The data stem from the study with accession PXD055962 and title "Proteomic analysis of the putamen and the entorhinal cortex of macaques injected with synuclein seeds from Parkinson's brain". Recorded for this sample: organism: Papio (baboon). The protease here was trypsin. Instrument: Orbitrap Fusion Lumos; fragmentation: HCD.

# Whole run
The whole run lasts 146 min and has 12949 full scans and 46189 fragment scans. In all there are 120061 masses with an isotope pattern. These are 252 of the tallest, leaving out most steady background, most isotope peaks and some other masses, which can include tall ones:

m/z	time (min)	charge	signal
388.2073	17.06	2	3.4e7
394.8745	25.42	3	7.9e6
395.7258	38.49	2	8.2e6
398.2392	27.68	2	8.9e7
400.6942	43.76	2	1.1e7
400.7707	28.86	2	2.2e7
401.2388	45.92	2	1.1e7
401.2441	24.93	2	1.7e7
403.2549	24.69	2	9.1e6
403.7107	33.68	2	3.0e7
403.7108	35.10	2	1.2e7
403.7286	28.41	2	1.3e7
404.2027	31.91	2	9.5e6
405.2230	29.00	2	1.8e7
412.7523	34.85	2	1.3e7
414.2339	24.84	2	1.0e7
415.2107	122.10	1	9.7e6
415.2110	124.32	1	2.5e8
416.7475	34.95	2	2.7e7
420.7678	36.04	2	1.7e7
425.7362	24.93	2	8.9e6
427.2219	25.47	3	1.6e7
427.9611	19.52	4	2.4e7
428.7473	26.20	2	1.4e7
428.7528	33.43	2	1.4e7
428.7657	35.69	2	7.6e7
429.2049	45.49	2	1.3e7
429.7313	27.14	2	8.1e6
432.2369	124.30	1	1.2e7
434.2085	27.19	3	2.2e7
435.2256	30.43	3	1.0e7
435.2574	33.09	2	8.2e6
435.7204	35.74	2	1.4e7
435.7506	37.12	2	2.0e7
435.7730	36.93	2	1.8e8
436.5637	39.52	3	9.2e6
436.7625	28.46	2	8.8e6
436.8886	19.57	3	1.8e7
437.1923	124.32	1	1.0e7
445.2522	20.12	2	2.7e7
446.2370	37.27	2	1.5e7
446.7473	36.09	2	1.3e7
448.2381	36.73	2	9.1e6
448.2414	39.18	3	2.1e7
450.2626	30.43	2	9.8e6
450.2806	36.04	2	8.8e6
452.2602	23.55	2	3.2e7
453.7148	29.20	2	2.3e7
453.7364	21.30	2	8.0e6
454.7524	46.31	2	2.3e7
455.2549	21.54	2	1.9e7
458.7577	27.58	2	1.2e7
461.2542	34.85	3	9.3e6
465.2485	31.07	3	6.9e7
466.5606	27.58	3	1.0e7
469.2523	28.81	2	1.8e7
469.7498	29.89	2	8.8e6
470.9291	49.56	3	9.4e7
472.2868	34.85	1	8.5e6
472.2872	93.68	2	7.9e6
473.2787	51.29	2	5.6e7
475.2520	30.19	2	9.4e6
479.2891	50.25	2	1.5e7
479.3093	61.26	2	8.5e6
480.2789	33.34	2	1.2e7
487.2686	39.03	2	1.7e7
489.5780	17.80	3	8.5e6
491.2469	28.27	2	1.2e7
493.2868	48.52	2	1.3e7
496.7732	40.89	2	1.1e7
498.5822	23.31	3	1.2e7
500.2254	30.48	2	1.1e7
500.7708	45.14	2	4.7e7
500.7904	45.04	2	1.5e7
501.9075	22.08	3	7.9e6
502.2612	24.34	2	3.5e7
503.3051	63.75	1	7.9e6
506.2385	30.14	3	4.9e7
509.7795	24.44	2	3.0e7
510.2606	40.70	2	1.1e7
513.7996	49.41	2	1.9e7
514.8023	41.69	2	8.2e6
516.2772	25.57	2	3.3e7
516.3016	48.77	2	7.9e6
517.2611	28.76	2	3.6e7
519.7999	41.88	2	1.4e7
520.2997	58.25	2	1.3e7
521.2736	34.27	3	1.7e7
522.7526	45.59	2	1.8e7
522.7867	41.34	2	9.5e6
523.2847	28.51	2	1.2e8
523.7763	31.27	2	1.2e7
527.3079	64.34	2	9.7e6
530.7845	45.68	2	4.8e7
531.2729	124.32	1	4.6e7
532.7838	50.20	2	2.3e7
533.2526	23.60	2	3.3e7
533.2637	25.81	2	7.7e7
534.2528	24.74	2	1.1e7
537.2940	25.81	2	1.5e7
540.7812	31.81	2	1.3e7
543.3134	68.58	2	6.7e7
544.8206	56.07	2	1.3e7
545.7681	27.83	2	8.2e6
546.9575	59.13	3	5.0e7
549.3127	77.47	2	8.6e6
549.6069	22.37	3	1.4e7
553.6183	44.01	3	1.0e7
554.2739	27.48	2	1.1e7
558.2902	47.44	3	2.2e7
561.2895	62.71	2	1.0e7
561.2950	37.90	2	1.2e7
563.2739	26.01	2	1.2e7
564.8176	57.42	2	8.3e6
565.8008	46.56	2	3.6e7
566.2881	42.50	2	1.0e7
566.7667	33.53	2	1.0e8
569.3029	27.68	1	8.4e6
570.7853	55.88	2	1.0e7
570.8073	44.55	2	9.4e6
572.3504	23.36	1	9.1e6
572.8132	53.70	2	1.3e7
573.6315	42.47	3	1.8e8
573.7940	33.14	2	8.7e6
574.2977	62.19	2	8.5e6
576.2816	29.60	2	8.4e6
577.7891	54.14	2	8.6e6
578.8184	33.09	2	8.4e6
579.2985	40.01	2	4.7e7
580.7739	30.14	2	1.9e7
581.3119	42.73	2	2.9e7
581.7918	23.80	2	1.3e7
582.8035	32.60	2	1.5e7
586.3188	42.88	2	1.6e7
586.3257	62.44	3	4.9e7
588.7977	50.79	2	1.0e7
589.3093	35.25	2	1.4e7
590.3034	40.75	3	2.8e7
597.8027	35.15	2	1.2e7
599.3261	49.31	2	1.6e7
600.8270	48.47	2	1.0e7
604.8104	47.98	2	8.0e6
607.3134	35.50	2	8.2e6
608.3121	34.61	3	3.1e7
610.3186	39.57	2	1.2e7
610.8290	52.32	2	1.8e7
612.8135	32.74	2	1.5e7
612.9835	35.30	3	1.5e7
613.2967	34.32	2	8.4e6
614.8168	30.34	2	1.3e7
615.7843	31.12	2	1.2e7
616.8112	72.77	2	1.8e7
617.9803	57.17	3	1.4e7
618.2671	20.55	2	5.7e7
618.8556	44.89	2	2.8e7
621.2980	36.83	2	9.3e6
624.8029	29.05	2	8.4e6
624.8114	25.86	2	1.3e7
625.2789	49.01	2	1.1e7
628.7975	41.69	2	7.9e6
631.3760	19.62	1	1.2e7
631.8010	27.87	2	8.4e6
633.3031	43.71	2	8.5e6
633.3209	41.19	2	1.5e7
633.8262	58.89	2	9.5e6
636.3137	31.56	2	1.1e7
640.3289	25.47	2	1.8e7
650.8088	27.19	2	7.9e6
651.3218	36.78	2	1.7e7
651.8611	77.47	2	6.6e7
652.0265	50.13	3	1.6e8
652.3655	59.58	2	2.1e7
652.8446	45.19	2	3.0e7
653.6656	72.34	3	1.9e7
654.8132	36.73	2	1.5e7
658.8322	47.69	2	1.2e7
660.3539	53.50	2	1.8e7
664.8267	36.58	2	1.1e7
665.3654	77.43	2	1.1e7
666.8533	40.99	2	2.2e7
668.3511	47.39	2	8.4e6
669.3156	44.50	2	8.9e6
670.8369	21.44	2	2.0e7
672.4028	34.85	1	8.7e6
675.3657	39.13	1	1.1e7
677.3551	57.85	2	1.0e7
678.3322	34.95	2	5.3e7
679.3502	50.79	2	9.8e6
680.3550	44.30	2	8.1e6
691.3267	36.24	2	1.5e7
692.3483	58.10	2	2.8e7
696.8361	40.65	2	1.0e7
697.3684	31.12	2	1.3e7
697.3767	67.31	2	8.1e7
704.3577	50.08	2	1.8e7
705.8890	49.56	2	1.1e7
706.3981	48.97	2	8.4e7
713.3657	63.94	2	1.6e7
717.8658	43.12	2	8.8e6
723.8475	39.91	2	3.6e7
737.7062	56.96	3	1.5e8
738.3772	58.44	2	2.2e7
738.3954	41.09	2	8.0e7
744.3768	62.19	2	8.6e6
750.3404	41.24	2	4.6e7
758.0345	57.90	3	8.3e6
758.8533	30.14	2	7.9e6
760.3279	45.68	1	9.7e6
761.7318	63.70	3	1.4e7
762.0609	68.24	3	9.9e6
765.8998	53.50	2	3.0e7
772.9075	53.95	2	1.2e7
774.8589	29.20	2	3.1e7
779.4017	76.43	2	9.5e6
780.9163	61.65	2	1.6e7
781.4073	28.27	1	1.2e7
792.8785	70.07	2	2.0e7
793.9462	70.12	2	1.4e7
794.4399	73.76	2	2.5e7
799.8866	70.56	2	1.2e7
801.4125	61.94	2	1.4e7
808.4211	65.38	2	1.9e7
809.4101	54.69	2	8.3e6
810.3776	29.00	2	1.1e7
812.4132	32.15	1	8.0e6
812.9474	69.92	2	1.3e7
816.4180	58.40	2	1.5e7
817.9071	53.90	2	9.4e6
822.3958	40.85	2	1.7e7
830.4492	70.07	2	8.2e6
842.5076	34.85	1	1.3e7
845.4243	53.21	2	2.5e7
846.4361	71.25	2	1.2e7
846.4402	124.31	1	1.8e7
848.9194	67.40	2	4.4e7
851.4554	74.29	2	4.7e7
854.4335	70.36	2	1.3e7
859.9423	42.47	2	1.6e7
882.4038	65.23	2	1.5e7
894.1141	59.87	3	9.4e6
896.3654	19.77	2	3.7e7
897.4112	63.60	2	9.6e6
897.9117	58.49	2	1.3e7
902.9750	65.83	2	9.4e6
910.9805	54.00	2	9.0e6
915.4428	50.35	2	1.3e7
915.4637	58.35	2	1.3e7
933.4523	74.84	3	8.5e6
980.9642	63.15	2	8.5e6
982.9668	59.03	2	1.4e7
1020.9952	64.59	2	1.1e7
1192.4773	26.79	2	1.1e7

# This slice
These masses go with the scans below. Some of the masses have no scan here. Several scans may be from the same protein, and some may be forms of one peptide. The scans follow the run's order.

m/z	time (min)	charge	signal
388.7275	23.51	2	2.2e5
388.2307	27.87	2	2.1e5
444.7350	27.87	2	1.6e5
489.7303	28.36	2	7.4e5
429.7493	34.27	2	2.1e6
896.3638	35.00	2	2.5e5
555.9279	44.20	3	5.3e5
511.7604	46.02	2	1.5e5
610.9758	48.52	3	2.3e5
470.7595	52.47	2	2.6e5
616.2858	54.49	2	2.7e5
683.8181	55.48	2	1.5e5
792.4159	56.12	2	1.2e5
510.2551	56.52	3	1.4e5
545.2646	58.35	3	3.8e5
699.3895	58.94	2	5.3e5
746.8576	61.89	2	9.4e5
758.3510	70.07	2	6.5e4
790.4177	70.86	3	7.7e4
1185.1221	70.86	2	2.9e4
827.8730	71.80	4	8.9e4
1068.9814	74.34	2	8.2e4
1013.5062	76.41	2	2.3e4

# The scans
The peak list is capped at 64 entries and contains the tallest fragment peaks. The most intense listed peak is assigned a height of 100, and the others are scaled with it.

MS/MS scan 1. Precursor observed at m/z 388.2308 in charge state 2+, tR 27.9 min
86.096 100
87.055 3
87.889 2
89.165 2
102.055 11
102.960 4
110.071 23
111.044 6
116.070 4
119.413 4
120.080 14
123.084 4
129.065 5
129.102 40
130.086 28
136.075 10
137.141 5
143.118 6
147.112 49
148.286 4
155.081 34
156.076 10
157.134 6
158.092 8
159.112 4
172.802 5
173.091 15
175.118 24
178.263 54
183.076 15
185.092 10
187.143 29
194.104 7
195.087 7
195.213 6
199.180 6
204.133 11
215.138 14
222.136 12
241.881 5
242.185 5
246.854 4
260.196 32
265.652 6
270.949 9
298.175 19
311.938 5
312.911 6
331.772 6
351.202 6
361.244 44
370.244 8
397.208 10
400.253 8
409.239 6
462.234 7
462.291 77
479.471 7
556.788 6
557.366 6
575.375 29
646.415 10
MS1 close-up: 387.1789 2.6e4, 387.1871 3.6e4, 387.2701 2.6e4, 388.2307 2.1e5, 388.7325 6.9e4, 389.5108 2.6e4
Ion assignments: y1 = 147.112, y2 = 260.196, y3 = 361.244, y4 = 462.291, y5 = 575.375, y6 = 646.415, y1-18 = 129.102, y1-17 = 130.086, y2-18 = 242.185, y5-18 = 557.366, b2-18 = 183.076, b4-18 = 397.208, a1 = 102.055, a2 = 173.091, int. LT-28 = 187.143, int. LT = 215.138, Imm-L/I = 86.096
First choice: EALTTLK (confident, 99%)

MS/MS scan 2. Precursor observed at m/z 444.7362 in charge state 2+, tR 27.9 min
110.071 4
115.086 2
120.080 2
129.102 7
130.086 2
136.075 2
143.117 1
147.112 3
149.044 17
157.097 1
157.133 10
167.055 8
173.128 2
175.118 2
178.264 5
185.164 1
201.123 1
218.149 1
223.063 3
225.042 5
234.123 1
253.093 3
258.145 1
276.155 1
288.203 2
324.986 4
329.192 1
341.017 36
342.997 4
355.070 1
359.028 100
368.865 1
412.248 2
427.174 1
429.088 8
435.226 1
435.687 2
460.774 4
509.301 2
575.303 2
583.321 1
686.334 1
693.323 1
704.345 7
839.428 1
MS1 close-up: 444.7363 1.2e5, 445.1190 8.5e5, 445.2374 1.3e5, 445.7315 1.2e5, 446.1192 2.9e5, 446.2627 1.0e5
Ion assignments: y1 = 147.112, y2 = 276.155, y5 = 575.303, y6 = 704.345, y1-18 = 129.102, y1-17 = 130.086, y2-18 = 258.145, y6-18 = 686.334, a2 = 157.133
First choice: AIEADIEK (probable, 90%)

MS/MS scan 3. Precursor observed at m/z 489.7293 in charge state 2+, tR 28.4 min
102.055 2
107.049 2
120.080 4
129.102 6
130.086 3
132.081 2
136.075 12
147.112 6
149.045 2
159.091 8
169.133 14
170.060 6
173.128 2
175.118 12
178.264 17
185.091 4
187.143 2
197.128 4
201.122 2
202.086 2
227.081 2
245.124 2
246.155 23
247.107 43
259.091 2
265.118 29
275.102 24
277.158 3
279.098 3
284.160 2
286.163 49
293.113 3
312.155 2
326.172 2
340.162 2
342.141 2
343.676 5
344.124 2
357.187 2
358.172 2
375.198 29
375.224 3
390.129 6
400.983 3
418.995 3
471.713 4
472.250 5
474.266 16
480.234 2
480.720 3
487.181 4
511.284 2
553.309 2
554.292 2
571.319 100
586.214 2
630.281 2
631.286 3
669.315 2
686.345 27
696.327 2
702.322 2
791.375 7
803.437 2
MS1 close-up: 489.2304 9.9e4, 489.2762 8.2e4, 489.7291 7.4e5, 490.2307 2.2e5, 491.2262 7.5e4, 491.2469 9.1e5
Ion assignments: y1 = 175.118, y2 = 246.155, y3 = 375.198, y4 = 474.266, y5 = 571.319, y5^2 = 286.163, y6 = 686.345, y6^2 = 343.676, b2 = 293.113, y3-18 = 357.187, y3-17 = 358.172, y5-18 = 553.309, y5-17 = 554.292, y5-18^2 = 277.158, y6-17 = 669.315, b2-18 = 275.102, b3-18 = 390.129, b4-18 = 487.181, a1 = 102.055, a2 = 265.118, p-18^2 = 480.720, int. PV-28 = 169.133, int. PV = 197.128, int. YD = 279.098, int. DPV = 312.155, int. PVE = 326.172, Imm-Y = 136.075
First choice: EYDPVEAR (confident, 99%)

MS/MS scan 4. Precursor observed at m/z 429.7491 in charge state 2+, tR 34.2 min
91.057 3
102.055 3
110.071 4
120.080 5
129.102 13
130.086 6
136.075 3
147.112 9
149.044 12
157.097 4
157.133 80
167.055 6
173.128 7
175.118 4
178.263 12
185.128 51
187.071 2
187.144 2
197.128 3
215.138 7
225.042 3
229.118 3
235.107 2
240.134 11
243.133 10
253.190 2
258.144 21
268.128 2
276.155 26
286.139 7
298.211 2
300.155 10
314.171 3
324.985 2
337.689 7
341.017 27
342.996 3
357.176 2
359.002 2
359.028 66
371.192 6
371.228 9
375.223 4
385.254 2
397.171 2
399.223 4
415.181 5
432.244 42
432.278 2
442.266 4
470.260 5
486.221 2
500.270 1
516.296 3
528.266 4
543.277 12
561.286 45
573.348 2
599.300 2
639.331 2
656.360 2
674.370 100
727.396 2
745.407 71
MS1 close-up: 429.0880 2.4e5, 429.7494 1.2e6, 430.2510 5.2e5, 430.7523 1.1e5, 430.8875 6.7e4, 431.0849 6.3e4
Ion assignments: y1 = 147.112, y2 = 276.155, y3 = 375.223, y4 = 432.244, y5 = 561.286, y6 = 674.370, y6^2 = 337.689, y7 = 745.407, b2 = 185.128, b3 = 298.211, y1-18 = 129.102, y1-17 = 130.086, y2-18 = 258.144, y5-18 = 543.277, y6-18 = 656.360, y7-18 = 727.396, a2 = 157.133, int. GV = 157.097, int. EG = 187.071, int. LE-28 = 215.138, int. VE = 229.118, int. LE = 243.133, int. EGV-18 = 268.128, int. EGV = 286.139, int. LEG = 300.155, int. ALE = 314.171, int. ALEG = 371.192, int. LEGV = 399.223, int. EGVE = 415.181, Imm-E = 102.055
First choice: LALEGVEK (confident, 99%)

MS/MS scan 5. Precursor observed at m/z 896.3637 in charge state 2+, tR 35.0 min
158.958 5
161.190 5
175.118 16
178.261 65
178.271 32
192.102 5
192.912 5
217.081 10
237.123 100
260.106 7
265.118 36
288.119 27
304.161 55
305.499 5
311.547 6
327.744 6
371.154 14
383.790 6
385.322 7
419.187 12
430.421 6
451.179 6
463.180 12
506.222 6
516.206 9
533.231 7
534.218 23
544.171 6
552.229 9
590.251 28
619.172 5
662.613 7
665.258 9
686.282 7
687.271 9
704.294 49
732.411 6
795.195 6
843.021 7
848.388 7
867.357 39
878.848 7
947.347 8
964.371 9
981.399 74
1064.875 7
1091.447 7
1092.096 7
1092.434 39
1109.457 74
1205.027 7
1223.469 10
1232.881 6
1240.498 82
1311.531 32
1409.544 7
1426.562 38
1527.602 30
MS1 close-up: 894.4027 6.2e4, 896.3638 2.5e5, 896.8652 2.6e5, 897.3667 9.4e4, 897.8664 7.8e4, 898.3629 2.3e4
Ion assignments: y1 = 175.118, y2 = 304.161, y3 = 419.187, y4 = 533.231, y5 = 590.251, y6 = 704.294, y7 = 867.357, y8 = 981.399, y9 = 1109.457, y10 = 1240.498, y11 = 1311.531, y12 = 1426.562, y13 = 1527.602, b2 = 265.118, b5 = 552.229, y4-17 = 516.206, y6-18 = 686.282, y6-17 = 687.271, y8-17 = 964.371, y9-18 = 1091.447, y9-17 = 1092.434, y10-17 = 1223.469, y12-17 = 1409.544, b4-18 = 463.180, b5-18 = 534.218, b6-18 = 665.258, a2 = 237.123, int. TD = 217.081, int. MQ = 260.106, int. TDA = 288.119, int. YTDA = 451.179
First choice: TYTDAMQNYNGNDER (confident, 99%)

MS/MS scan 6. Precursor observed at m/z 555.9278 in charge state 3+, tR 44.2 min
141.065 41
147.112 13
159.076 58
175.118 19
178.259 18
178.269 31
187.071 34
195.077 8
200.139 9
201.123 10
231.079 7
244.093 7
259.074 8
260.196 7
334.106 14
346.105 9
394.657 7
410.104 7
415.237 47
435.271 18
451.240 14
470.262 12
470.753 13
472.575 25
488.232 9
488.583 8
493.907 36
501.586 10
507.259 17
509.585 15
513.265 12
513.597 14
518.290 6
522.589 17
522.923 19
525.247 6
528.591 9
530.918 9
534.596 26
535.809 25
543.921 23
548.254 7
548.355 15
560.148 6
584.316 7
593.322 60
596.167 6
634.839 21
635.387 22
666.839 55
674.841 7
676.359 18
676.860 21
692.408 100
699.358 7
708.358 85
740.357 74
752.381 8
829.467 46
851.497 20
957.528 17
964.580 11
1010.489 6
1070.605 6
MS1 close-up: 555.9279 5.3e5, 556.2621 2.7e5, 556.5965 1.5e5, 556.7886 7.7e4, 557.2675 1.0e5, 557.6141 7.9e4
Ion assignments: y1 = 175.118, y3 = 435.271, y4 = 548.355, y5 = 635.387, y6 = 692.408, y7 = 829.467, y7^2 = 415.237, y8 = 957.528, y9 = 1070.605, y9^2 = 535.809, y10^2 = 593.322, y11^2 = 666.839, y12^2 = 740.357, y12^3 = 493.907, b2 = 187.071, b3 = 334.106, b5 = 596.167, y8-18^2 = 470.262, y8-17^2 = 470.753, y10-18^2 = 584.316, y11-64^2 = 634.839, y12-64^2 = 708.358, a2 = 159.076, p-64^3 = 534.596, int. SL = 201.123, int. M(ox)M(ox)D = 410.104
First choice: GEM(ox)M(ox)DLQHGSLFLR (confident, 99%)

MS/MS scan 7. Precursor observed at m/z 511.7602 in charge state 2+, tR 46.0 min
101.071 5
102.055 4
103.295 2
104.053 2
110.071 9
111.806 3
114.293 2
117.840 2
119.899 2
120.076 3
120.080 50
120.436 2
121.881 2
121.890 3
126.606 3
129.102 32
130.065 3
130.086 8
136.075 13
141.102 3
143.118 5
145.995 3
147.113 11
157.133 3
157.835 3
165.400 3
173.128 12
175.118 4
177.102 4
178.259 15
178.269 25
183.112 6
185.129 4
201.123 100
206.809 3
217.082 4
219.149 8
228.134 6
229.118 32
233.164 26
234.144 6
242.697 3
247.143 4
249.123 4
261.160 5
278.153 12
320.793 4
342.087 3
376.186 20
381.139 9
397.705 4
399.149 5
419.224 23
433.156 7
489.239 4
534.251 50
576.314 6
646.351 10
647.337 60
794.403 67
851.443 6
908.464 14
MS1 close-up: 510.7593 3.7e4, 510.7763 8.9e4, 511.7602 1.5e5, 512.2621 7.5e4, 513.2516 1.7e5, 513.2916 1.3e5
Ion assignments: y1 = 147.113, y2 = 234.144, y4 = 419.224, y5 = 534.251, y6 = 647.337, y7 = 794.403, y7^2 = 397.705, b2 = 229.118, b3 = 376.186, y1-18 = 129.102, y1-17 = 130.086, a2 = 201.123, int. LF-28 = 233.164, int. LF = 261.160, Imm-Q = 101.071, Imm-F = 120.080
First choice: DLFIDGQSK (confident, 99%)

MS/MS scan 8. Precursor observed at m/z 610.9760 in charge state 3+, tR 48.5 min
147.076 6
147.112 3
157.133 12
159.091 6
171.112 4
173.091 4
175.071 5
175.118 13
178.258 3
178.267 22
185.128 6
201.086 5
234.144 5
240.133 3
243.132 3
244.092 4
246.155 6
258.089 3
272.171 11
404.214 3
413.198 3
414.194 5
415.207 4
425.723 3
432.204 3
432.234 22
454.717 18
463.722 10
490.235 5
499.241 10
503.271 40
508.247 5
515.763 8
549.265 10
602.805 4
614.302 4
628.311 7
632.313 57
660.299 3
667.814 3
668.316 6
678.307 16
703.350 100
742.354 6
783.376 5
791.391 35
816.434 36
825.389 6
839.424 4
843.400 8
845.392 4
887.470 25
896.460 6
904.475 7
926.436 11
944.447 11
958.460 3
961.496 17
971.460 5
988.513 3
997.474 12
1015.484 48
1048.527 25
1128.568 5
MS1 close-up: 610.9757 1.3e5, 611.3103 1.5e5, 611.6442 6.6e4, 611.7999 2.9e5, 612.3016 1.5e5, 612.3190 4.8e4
Ion assignments: nothing assigned
First choice: unidentified

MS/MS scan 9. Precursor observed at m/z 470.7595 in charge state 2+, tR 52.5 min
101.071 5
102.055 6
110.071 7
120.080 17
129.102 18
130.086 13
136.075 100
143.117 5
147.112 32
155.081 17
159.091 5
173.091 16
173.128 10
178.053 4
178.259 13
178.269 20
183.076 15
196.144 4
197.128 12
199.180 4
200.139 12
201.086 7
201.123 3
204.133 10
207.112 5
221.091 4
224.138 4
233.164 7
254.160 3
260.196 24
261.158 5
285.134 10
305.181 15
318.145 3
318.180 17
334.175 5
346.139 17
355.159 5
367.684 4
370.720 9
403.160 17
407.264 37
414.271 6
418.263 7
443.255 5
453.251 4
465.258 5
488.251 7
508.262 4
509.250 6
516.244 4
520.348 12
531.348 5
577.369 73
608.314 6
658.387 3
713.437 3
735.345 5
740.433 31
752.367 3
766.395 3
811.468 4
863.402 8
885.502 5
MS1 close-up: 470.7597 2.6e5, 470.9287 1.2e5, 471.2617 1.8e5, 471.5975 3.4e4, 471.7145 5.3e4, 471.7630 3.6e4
Ion assignments: y1 = 147.112, y2 = 260.196, y3 = 407.264, y4 = 520.348, y5 = 577.369, y6 = 740.433, y6^2 = 370.720, y7 = 811.468, b2 = 201.086, y1-18 = 129.102, y1-17 = 130.086, b2-18 = 183.076, b3-18 = 346.139, b4-18 = 403.160, b5-18 = 516.244, a1 = 102.055, a2 = 173.091, int. YG = 221.091, int. IF-28 = 233.164, int. IF = 261.158, int. GIF = 318.180, int. YGI = 334.175, Imm-F = 120.080, Imm-Y = 136.075
First choice: EAYGIFLK (confident, 99%)
Another precursor seems to contribute: QLFHPEQLITGK [z=3] - y2 = 204.133, y3 = 305.181, y4 = 418.263, y5 = 531.348, b6 = 752.367, y8 = 885.502

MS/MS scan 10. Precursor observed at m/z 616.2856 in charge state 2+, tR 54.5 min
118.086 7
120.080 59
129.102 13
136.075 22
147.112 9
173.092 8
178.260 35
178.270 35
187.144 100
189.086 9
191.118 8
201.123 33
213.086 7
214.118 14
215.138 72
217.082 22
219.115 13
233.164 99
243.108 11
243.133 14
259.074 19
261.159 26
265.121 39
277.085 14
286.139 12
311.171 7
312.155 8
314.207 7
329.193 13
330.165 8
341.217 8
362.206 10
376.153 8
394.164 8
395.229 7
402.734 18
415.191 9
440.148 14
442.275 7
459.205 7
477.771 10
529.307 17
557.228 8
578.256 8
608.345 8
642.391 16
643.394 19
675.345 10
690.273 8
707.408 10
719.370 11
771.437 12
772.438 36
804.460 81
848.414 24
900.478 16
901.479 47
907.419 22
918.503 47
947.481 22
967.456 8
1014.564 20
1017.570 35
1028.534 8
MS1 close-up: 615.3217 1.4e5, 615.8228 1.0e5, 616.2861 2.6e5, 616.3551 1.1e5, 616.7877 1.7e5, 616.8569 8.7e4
Ion assignments: y1 = 118.086, y2 = 265.121, y3 = 394.164, y4 = 557.228, b2 = 261.159, b3 = 362.206, b6 = 675.345, b8 = 967.456, y2-64 = 201.123, y3-64 = 330.165, y3-18 = 376.153, y8-64 = 907.419, a2 = 233.164, int. TANQ = 415.191, int. YEM(ox) = 440.148, Imm-F = 120.080, Imm-Y = 136.075
First choice: FITANQYEM(ox)V (confident, 99%)
Another precursor seems to contribute: TLVNPVNVTFK [z=2] - y1 = 147.112, b2 = 215.138, b3 = 314.207, y3 = 395.229, y6 = 707.408, y7 = 804.460, y8 = 918.503, y9 = 1017.570

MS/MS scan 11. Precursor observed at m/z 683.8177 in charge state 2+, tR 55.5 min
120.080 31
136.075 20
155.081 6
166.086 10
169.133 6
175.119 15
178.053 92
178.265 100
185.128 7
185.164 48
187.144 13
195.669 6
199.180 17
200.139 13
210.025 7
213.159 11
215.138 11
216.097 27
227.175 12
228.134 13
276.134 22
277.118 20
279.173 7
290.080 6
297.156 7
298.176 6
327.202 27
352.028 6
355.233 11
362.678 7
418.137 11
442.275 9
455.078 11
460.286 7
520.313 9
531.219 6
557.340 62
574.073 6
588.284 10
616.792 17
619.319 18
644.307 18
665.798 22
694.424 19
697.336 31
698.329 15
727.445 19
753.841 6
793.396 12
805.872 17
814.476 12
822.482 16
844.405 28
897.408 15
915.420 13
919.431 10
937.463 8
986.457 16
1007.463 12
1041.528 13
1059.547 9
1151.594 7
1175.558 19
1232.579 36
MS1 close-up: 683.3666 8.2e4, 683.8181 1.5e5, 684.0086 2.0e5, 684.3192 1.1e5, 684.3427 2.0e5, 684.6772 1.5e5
Ion assignments: y1 = 166.086, b2 = 227.175, b3 = 355.233, b5 = 644.307, b8 = 915.420, b9 = 986.457, y2-18 = 276.134, y2-17 = 277.118, b8-18 = 897.408, a2 = 199.180, Imm-F = 120.080
First choice: LLQC(pam)DPSSASQF (possible, 40%)

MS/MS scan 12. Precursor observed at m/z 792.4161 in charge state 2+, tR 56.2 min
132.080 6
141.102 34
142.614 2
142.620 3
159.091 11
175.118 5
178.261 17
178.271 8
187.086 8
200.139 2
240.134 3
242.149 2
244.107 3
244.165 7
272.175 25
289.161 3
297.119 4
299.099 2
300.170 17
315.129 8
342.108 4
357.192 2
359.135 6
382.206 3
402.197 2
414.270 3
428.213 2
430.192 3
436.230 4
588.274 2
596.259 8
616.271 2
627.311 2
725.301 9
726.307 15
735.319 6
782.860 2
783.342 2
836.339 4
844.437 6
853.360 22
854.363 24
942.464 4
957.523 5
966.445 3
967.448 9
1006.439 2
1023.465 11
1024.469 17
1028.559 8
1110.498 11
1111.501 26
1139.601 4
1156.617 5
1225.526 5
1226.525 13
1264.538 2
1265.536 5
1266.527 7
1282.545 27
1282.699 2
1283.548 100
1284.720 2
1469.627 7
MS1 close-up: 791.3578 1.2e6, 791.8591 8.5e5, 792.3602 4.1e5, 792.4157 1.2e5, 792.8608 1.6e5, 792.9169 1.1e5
Ion assignments: y2 = 244.165, y4 = 414.270, y8 = 844.437, y9 = 957.523, y10 = 1028.559, y11 = 1156.617, b3 = 315.129, b4 = 428.213, b6 = 627.311, y11-17 = 1139.601, b3-18 = 297.119
First choice: EANIQAIDSEVGLPK (probable, 90%)

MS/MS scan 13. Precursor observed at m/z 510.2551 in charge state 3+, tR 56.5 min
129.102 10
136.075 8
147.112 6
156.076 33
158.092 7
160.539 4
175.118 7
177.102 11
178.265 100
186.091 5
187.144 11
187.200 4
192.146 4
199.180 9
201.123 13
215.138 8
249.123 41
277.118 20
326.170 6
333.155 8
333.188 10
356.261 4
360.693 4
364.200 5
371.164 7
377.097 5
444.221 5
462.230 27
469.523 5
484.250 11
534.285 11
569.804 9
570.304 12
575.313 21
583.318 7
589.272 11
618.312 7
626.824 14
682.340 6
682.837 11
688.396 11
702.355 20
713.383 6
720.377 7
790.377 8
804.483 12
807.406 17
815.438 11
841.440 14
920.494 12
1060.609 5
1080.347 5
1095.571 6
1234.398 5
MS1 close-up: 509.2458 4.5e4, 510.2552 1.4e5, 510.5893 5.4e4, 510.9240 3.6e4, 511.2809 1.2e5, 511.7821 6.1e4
Ion assignments: y1 = 156.076, y3 = 371.164, y4 = 484.250, y5 = 583.318, y6 = 720.377, y6^2 = 360.693, y7 = 807.406, y8 = 920.494, y9^2 = 534.285, y10^2 = 569.804, y11^2 = 626.824, b2 = 277.118, y7-17 = 790.377, y11-17^2 = 618.312, y12-18^2 = 682.340, y12-17^2 = 682.837, a2 = 249.123, int. NAF = 333.155, y10^2 iso1 = 570.304
First choice: FENAFLSHVISQH (confident, 99%)

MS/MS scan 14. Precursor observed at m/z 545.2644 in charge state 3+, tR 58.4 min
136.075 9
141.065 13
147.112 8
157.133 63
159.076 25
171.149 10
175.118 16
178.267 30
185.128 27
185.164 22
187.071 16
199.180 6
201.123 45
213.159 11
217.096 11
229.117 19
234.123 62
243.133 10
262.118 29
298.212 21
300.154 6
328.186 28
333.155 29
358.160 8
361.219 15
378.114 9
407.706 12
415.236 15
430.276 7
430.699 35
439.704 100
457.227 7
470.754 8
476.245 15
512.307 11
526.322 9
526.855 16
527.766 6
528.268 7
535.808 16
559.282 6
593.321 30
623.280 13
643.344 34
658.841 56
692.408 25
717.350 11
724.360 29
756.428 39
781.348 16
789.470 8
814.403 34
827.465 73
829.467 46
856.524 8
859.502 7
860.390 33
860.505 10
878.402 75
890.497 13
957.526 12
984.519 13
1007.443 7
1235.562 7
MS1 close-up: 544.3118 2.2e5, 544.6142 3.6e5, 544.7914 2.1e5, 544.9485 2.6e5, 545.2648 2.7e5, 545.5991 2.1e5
Against scan 6, this peptide measures about 31.99 Da lighter. Shared peaks include that scan's b2, y1, y6, y7, y7^2, y8, y9^2 and y10^2. Moved by the same mass, divided by the ion's charge: scan 6's y12^2 to 724.360.
Ion assignments: y1 = 175.118, y6 = 692.408, y7 = 829.467, y7^2 = 415.236, y8 = 957.526, y9^2 = 535.808, y10^2 = 593.321, y11^2 = 658.841, y12^2 = 724.360, b2 = 187.071, y8-17^2 = 470.754, a2 = 159.076, int. MMD = 378.114
First choice: GEMMDLQHGSLFLR (confident, 99%)
Another precursor seems to contribute: AILVDLEPGTM(ox)DSVR [z=3] - b2 = 185.128, b3 = 298.212, y3 = 361.219, y4 = 476.245, b5 = 512.307, y5 = 623.280, y7 = 781.348, y8 = 878.402, y9 = 1007.443, y11 = 1235.562

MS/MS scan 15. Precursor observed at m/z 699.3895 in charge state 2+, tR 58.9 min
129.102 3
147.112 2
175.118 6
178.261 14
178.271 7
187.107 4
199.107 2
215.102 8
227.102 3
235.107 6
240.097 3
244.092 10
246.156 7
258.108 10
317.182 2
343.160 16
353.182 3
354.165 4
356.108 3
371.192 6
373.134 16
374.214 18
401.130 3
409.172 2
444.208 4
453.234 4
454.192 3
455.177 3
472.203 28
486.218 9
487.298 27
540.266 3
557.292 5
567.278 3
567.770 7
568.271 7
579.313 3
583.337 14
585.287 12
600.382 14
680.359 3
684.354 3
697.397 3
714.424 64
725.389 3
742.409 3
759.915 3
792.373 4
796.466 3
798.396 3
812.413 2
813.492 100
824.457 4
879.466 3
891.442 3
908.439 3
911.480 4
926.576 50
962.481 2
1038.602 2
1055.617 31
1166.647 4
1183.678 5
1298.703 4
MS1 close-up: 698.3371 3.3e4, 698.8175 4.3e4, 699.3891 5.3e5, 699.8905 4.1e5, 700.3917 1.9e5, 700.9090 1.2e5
Ion assignments: y1 = 175.118, y2 = 246.156, y3 = 374.214, y4 = 487.298, y5 = 600.382, y6 = 714.424, y7 = 813.492, y8 = 926.576, y9 = 1055.617, y10 = 1183.678, y11 = 1298.703, b2 = 215.102, b3 = 343.160, b4 = 472.203, b5 = 585.287, b6 = 684.354, b7 = 798.396, b8 = 911.480, y6-17 = 697.397, y7-17 = 796.466, y10-17 = 1166.647, y10-18^2 = 583.337, b4-18 = 454.192, b4-17 = 455.177, b5-18 = 567.278, a2 = 187.107, a4 = 444.208, a5 = 557.292, int. QE-18 = 240.097, int. DQ = 244.092, int. QE = 258.108, int. QEI-18 = 353.182, int. QEI = 371.192, int. DQE = 373.134, int. DQEI = 486.218
First choice: VDQEIVNIIQAR (confident, 99%)

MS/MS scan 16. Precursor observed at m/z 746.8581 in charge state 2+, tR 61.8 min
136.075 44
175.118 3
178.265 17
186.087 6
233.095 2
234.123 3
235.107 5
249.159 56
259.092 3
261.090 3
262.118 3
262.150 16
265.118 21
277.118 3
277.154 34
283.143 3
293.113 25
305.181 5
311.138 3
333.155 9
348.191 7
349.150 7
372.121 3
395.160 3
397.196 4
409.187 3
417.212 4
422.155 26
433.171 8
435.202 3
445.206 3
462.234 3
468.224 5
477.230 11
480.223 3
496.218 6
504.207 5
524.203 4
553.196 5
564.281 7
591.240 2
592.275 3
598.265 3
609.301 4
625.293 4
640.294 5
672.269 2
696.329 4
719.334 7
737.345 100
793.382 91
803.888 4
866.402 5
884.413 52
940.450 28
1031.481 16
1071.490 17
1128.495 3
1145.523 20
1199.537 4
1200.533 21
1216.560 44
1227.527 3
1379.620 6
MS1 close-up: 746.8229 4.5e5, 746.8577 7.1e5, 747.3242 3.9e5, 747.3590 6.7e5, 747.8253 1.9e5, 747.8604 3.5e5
Ion assignments: y3 = 305.181, y5 = 477.230, y6 = 640.294, y7 = 737.345, y8 = 884.413, y9 = 1031.481, y10 = 1145.523, y11 = 1216.560, y12 = 1379.620, b2 = 277.154, b3 = 348.191, b4 = 462.234, b5 = 609.301, y7-18 = 719.334, y8-18 = 866.402, y10-17 = 1128.495, y11-17 = 1199.537, b4-17 = 445.206, b5-17 = 592.275, a2 = 249.159, int. AN = 186.087, int. NF-28 = 234.123, int. YA = 235.107, int. NF = 262.118, int. ANF = 333.155, int. YAN = 349.150, int. NFF = 409.187, int. PYGD = 433.171, int. ANFF = 480.223, int. YANF = 496.218, int. PYGDA = 504.207, int. PYGDAS = 591.240, Imm-Y = 136.075
First choice: IYANFFPYGDASK (confident, 99%)

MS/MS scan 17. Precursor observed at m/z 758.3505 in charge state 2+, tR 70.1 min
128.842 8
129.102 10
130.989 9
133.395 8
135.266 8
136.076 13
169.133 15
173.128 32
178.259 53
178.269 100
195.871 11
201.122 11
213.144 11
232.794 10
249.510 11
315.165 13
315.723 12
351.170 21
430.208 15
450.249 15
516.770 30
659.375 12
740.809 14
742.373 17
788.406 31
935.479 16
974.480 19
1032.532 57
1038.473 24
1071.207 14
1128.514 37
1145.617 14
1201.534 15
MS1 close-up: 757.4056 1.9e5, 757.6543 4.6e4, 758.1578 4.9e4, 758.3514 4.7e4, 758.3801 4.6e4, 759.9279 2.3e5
Ion assignments: y3 = 351.170, y8 = 1038.473, y9 = 1201.534, b2 = 201.122, b3 = 315.165, y1-18 = 129.102, a2 = 173.128, Imm-Y = 136.076
First choice: SLNYWC(cam)DLLGM(ox)K (probable, 90%)

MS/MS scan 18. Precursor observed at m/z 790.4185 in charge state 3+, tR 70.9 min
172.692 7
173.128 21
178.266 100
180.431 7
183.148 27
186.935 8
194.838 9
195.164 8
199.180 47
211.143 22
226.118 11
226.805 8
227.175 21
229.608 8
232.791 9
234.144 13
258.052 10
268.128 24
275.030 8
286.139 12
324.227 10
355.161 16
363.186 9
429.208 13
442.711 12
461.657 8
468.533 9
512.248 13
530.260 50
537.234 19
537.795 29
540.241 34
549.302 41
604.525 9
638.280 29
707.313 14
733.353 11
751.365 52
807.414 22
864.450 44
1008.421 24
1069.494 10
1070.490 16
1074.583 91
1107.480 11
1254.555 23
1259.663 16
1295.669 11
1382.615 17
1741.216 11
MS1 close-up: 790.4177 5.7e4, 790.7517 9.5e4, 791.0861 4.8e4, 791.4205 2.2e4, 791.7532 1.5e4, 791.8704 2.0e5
Ion assignments: y2 = 234.144, y3 = 363.186, y4 = 537.234, y5 = 638.280, y6 = 751.365, y7 = 864.450, y9 = 1074.583, y9^2 = 537.795, y11 = 1259.663, y14^2 = 807.414, b2 = 227.175, b3 = 324.227, b12 = 1295.669, y6-18 = 733.353, a2 = 199.180, int. IP-28 = 183.148, int. IP = 211.143, int. PQ = 226.118, int. PST-18 = 268.128, int. PST = 286.139, int. PQE = 355.161, int. PSTPF = 530.260, int. PQEGQ = 540.241
First choice: IIPSTPFPQEGQPLILTC(pam)ESK (probable, 90%)

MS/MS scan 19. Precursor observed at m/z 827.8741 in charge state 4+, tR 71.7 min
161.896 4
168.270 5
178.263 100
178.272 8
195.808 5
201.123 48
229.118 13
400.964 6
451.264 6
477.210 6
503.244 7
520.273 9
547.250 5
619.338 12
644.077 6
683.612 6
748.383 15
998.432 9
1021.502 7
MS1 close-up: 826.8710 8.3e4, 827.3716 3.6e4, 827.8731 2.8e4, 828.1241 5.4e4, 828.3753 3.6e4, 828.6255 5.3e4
Ion assignments: nothing assigned
First choice: not identified

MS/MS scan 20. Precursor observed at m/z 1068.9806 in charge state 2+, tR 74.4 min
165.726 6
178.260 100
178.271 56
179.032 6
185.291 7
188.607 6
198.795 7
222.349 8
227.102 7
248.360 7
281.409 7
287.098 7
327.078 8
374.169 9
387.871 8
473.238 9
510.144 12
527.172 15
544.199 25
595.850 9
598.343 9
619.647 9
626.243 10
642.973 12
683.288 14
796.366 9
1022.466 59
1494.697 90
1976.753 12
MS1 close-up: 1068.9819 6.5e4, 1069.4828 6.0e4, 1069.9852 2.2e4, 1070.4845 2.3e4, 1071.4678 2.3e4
Ion assignments: y5 = 683.288, y6 = 796.366, y8 = 1022.466, y12 = 1494.697, b3 = 287.098, b5 = 544.199, b5-17 = 527.172, b6-17 = 626.243, int. PE = 227.102, int. PFE = 374.169, int. EVPF = 473.238
First choice: DGNQEVPFEVPELYEDEK (probable, 90%)

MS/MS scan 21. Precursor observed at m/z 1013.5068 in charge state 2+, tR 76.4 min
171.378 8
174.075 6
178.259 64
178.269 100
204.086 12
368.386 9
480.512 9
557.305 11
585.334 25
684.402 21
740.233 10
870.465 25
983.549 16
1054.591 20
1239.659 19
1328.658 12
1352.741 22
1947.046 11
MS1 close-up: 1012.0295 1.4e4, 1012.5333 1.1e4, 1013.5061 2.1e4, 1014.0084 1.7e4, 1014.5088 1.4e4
Ion assignments: y5 = 585.334, y6 = 684.402, y8 = 870.465, y9 = 983.549, y10 = 1054.591, y12 = 1239.659, y13 = 1352.741
First choice: AEDSEAALNAALADVPELAR (probable, 90%)

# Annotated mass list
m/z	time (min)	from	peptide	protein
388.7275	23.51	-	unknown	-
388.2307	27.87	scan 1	EALTTLK	LRPPRC
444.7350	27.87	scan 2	AIEADIEK	NT5DC3
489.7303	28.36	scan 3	EYDPVEAR	MAPRE2
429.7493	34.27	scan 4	LALEGVEK	MAPRE2
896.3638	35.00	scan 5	TYTDAMQNYNGNDER	TSPAN7
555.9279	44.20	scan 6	GEM(ox)M(ox)DLQHGSLFLR	LDHA
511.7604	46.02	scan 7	DLFIDGQSK	NRXN1
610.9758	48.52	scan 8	unknown	-
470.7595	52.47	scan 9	EAYGIFLK	LRPPRC
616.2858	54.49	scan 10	FITANQYEM(ox)V	TSPAN7
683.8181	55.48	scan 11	LLQC(pam)DPSSASQF (only a guess)	HPCA, if the peptide is right
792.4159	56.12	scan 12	EANIQAIDSEVGLPK	SLK
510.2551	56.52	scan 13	FENAFLSHVISQH	ATP5F1A
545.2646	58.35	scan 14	GEMMDLQHGSLFLR	LDHA
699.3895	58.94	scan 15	VDQEIVNIIQAR	NDUFB10
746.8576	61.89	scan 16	IYANFFPYGDASK	HPCA
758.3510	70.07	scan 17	SLNYWC(cam)DLLGM(ox)K	GLOD4
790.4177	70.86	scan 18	IIPSTPFPQEGQPLILTC(pam)ESK	CADM2
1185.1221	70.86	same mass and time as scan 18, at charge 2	IIPSTPFPQEGQPLILTC(pam)ESK	CADM2
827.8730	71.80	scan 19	unknown	-
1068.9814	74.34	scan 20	DGNQEVPFEVPELYEDEK	LRPPRC
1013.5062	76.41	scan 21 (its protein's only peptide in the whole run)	AEDSEAALNAALADVPELAR	GBE1 (rests on one peptide)

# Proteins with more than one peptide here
- Scans 1, 9 and 20: 3 peptides of Leucine-rich PPR motif-containing protein, mitochondrial (LRPPRC, A0A096N260, Papio anubis). These scans cover residues 1066-1083, 1117-1124 and 1189-1195 of its 1461 residues.
- Scans 3 and 4: 2 peptides of Microtubule-associated protein RP/EB family member 2 (MAPRE2, A0A8I5N022, Papio anubis). These scans cover residues 301-308 and 412-419 of its 483 residues.
- Scans 5 and 10: 2 peptides of Tetraspanin-7 (TSPAN7, A0A2I3LCB5, Papio anubis). These scans cover residues 192-206 and 309-318 of its 318 residues.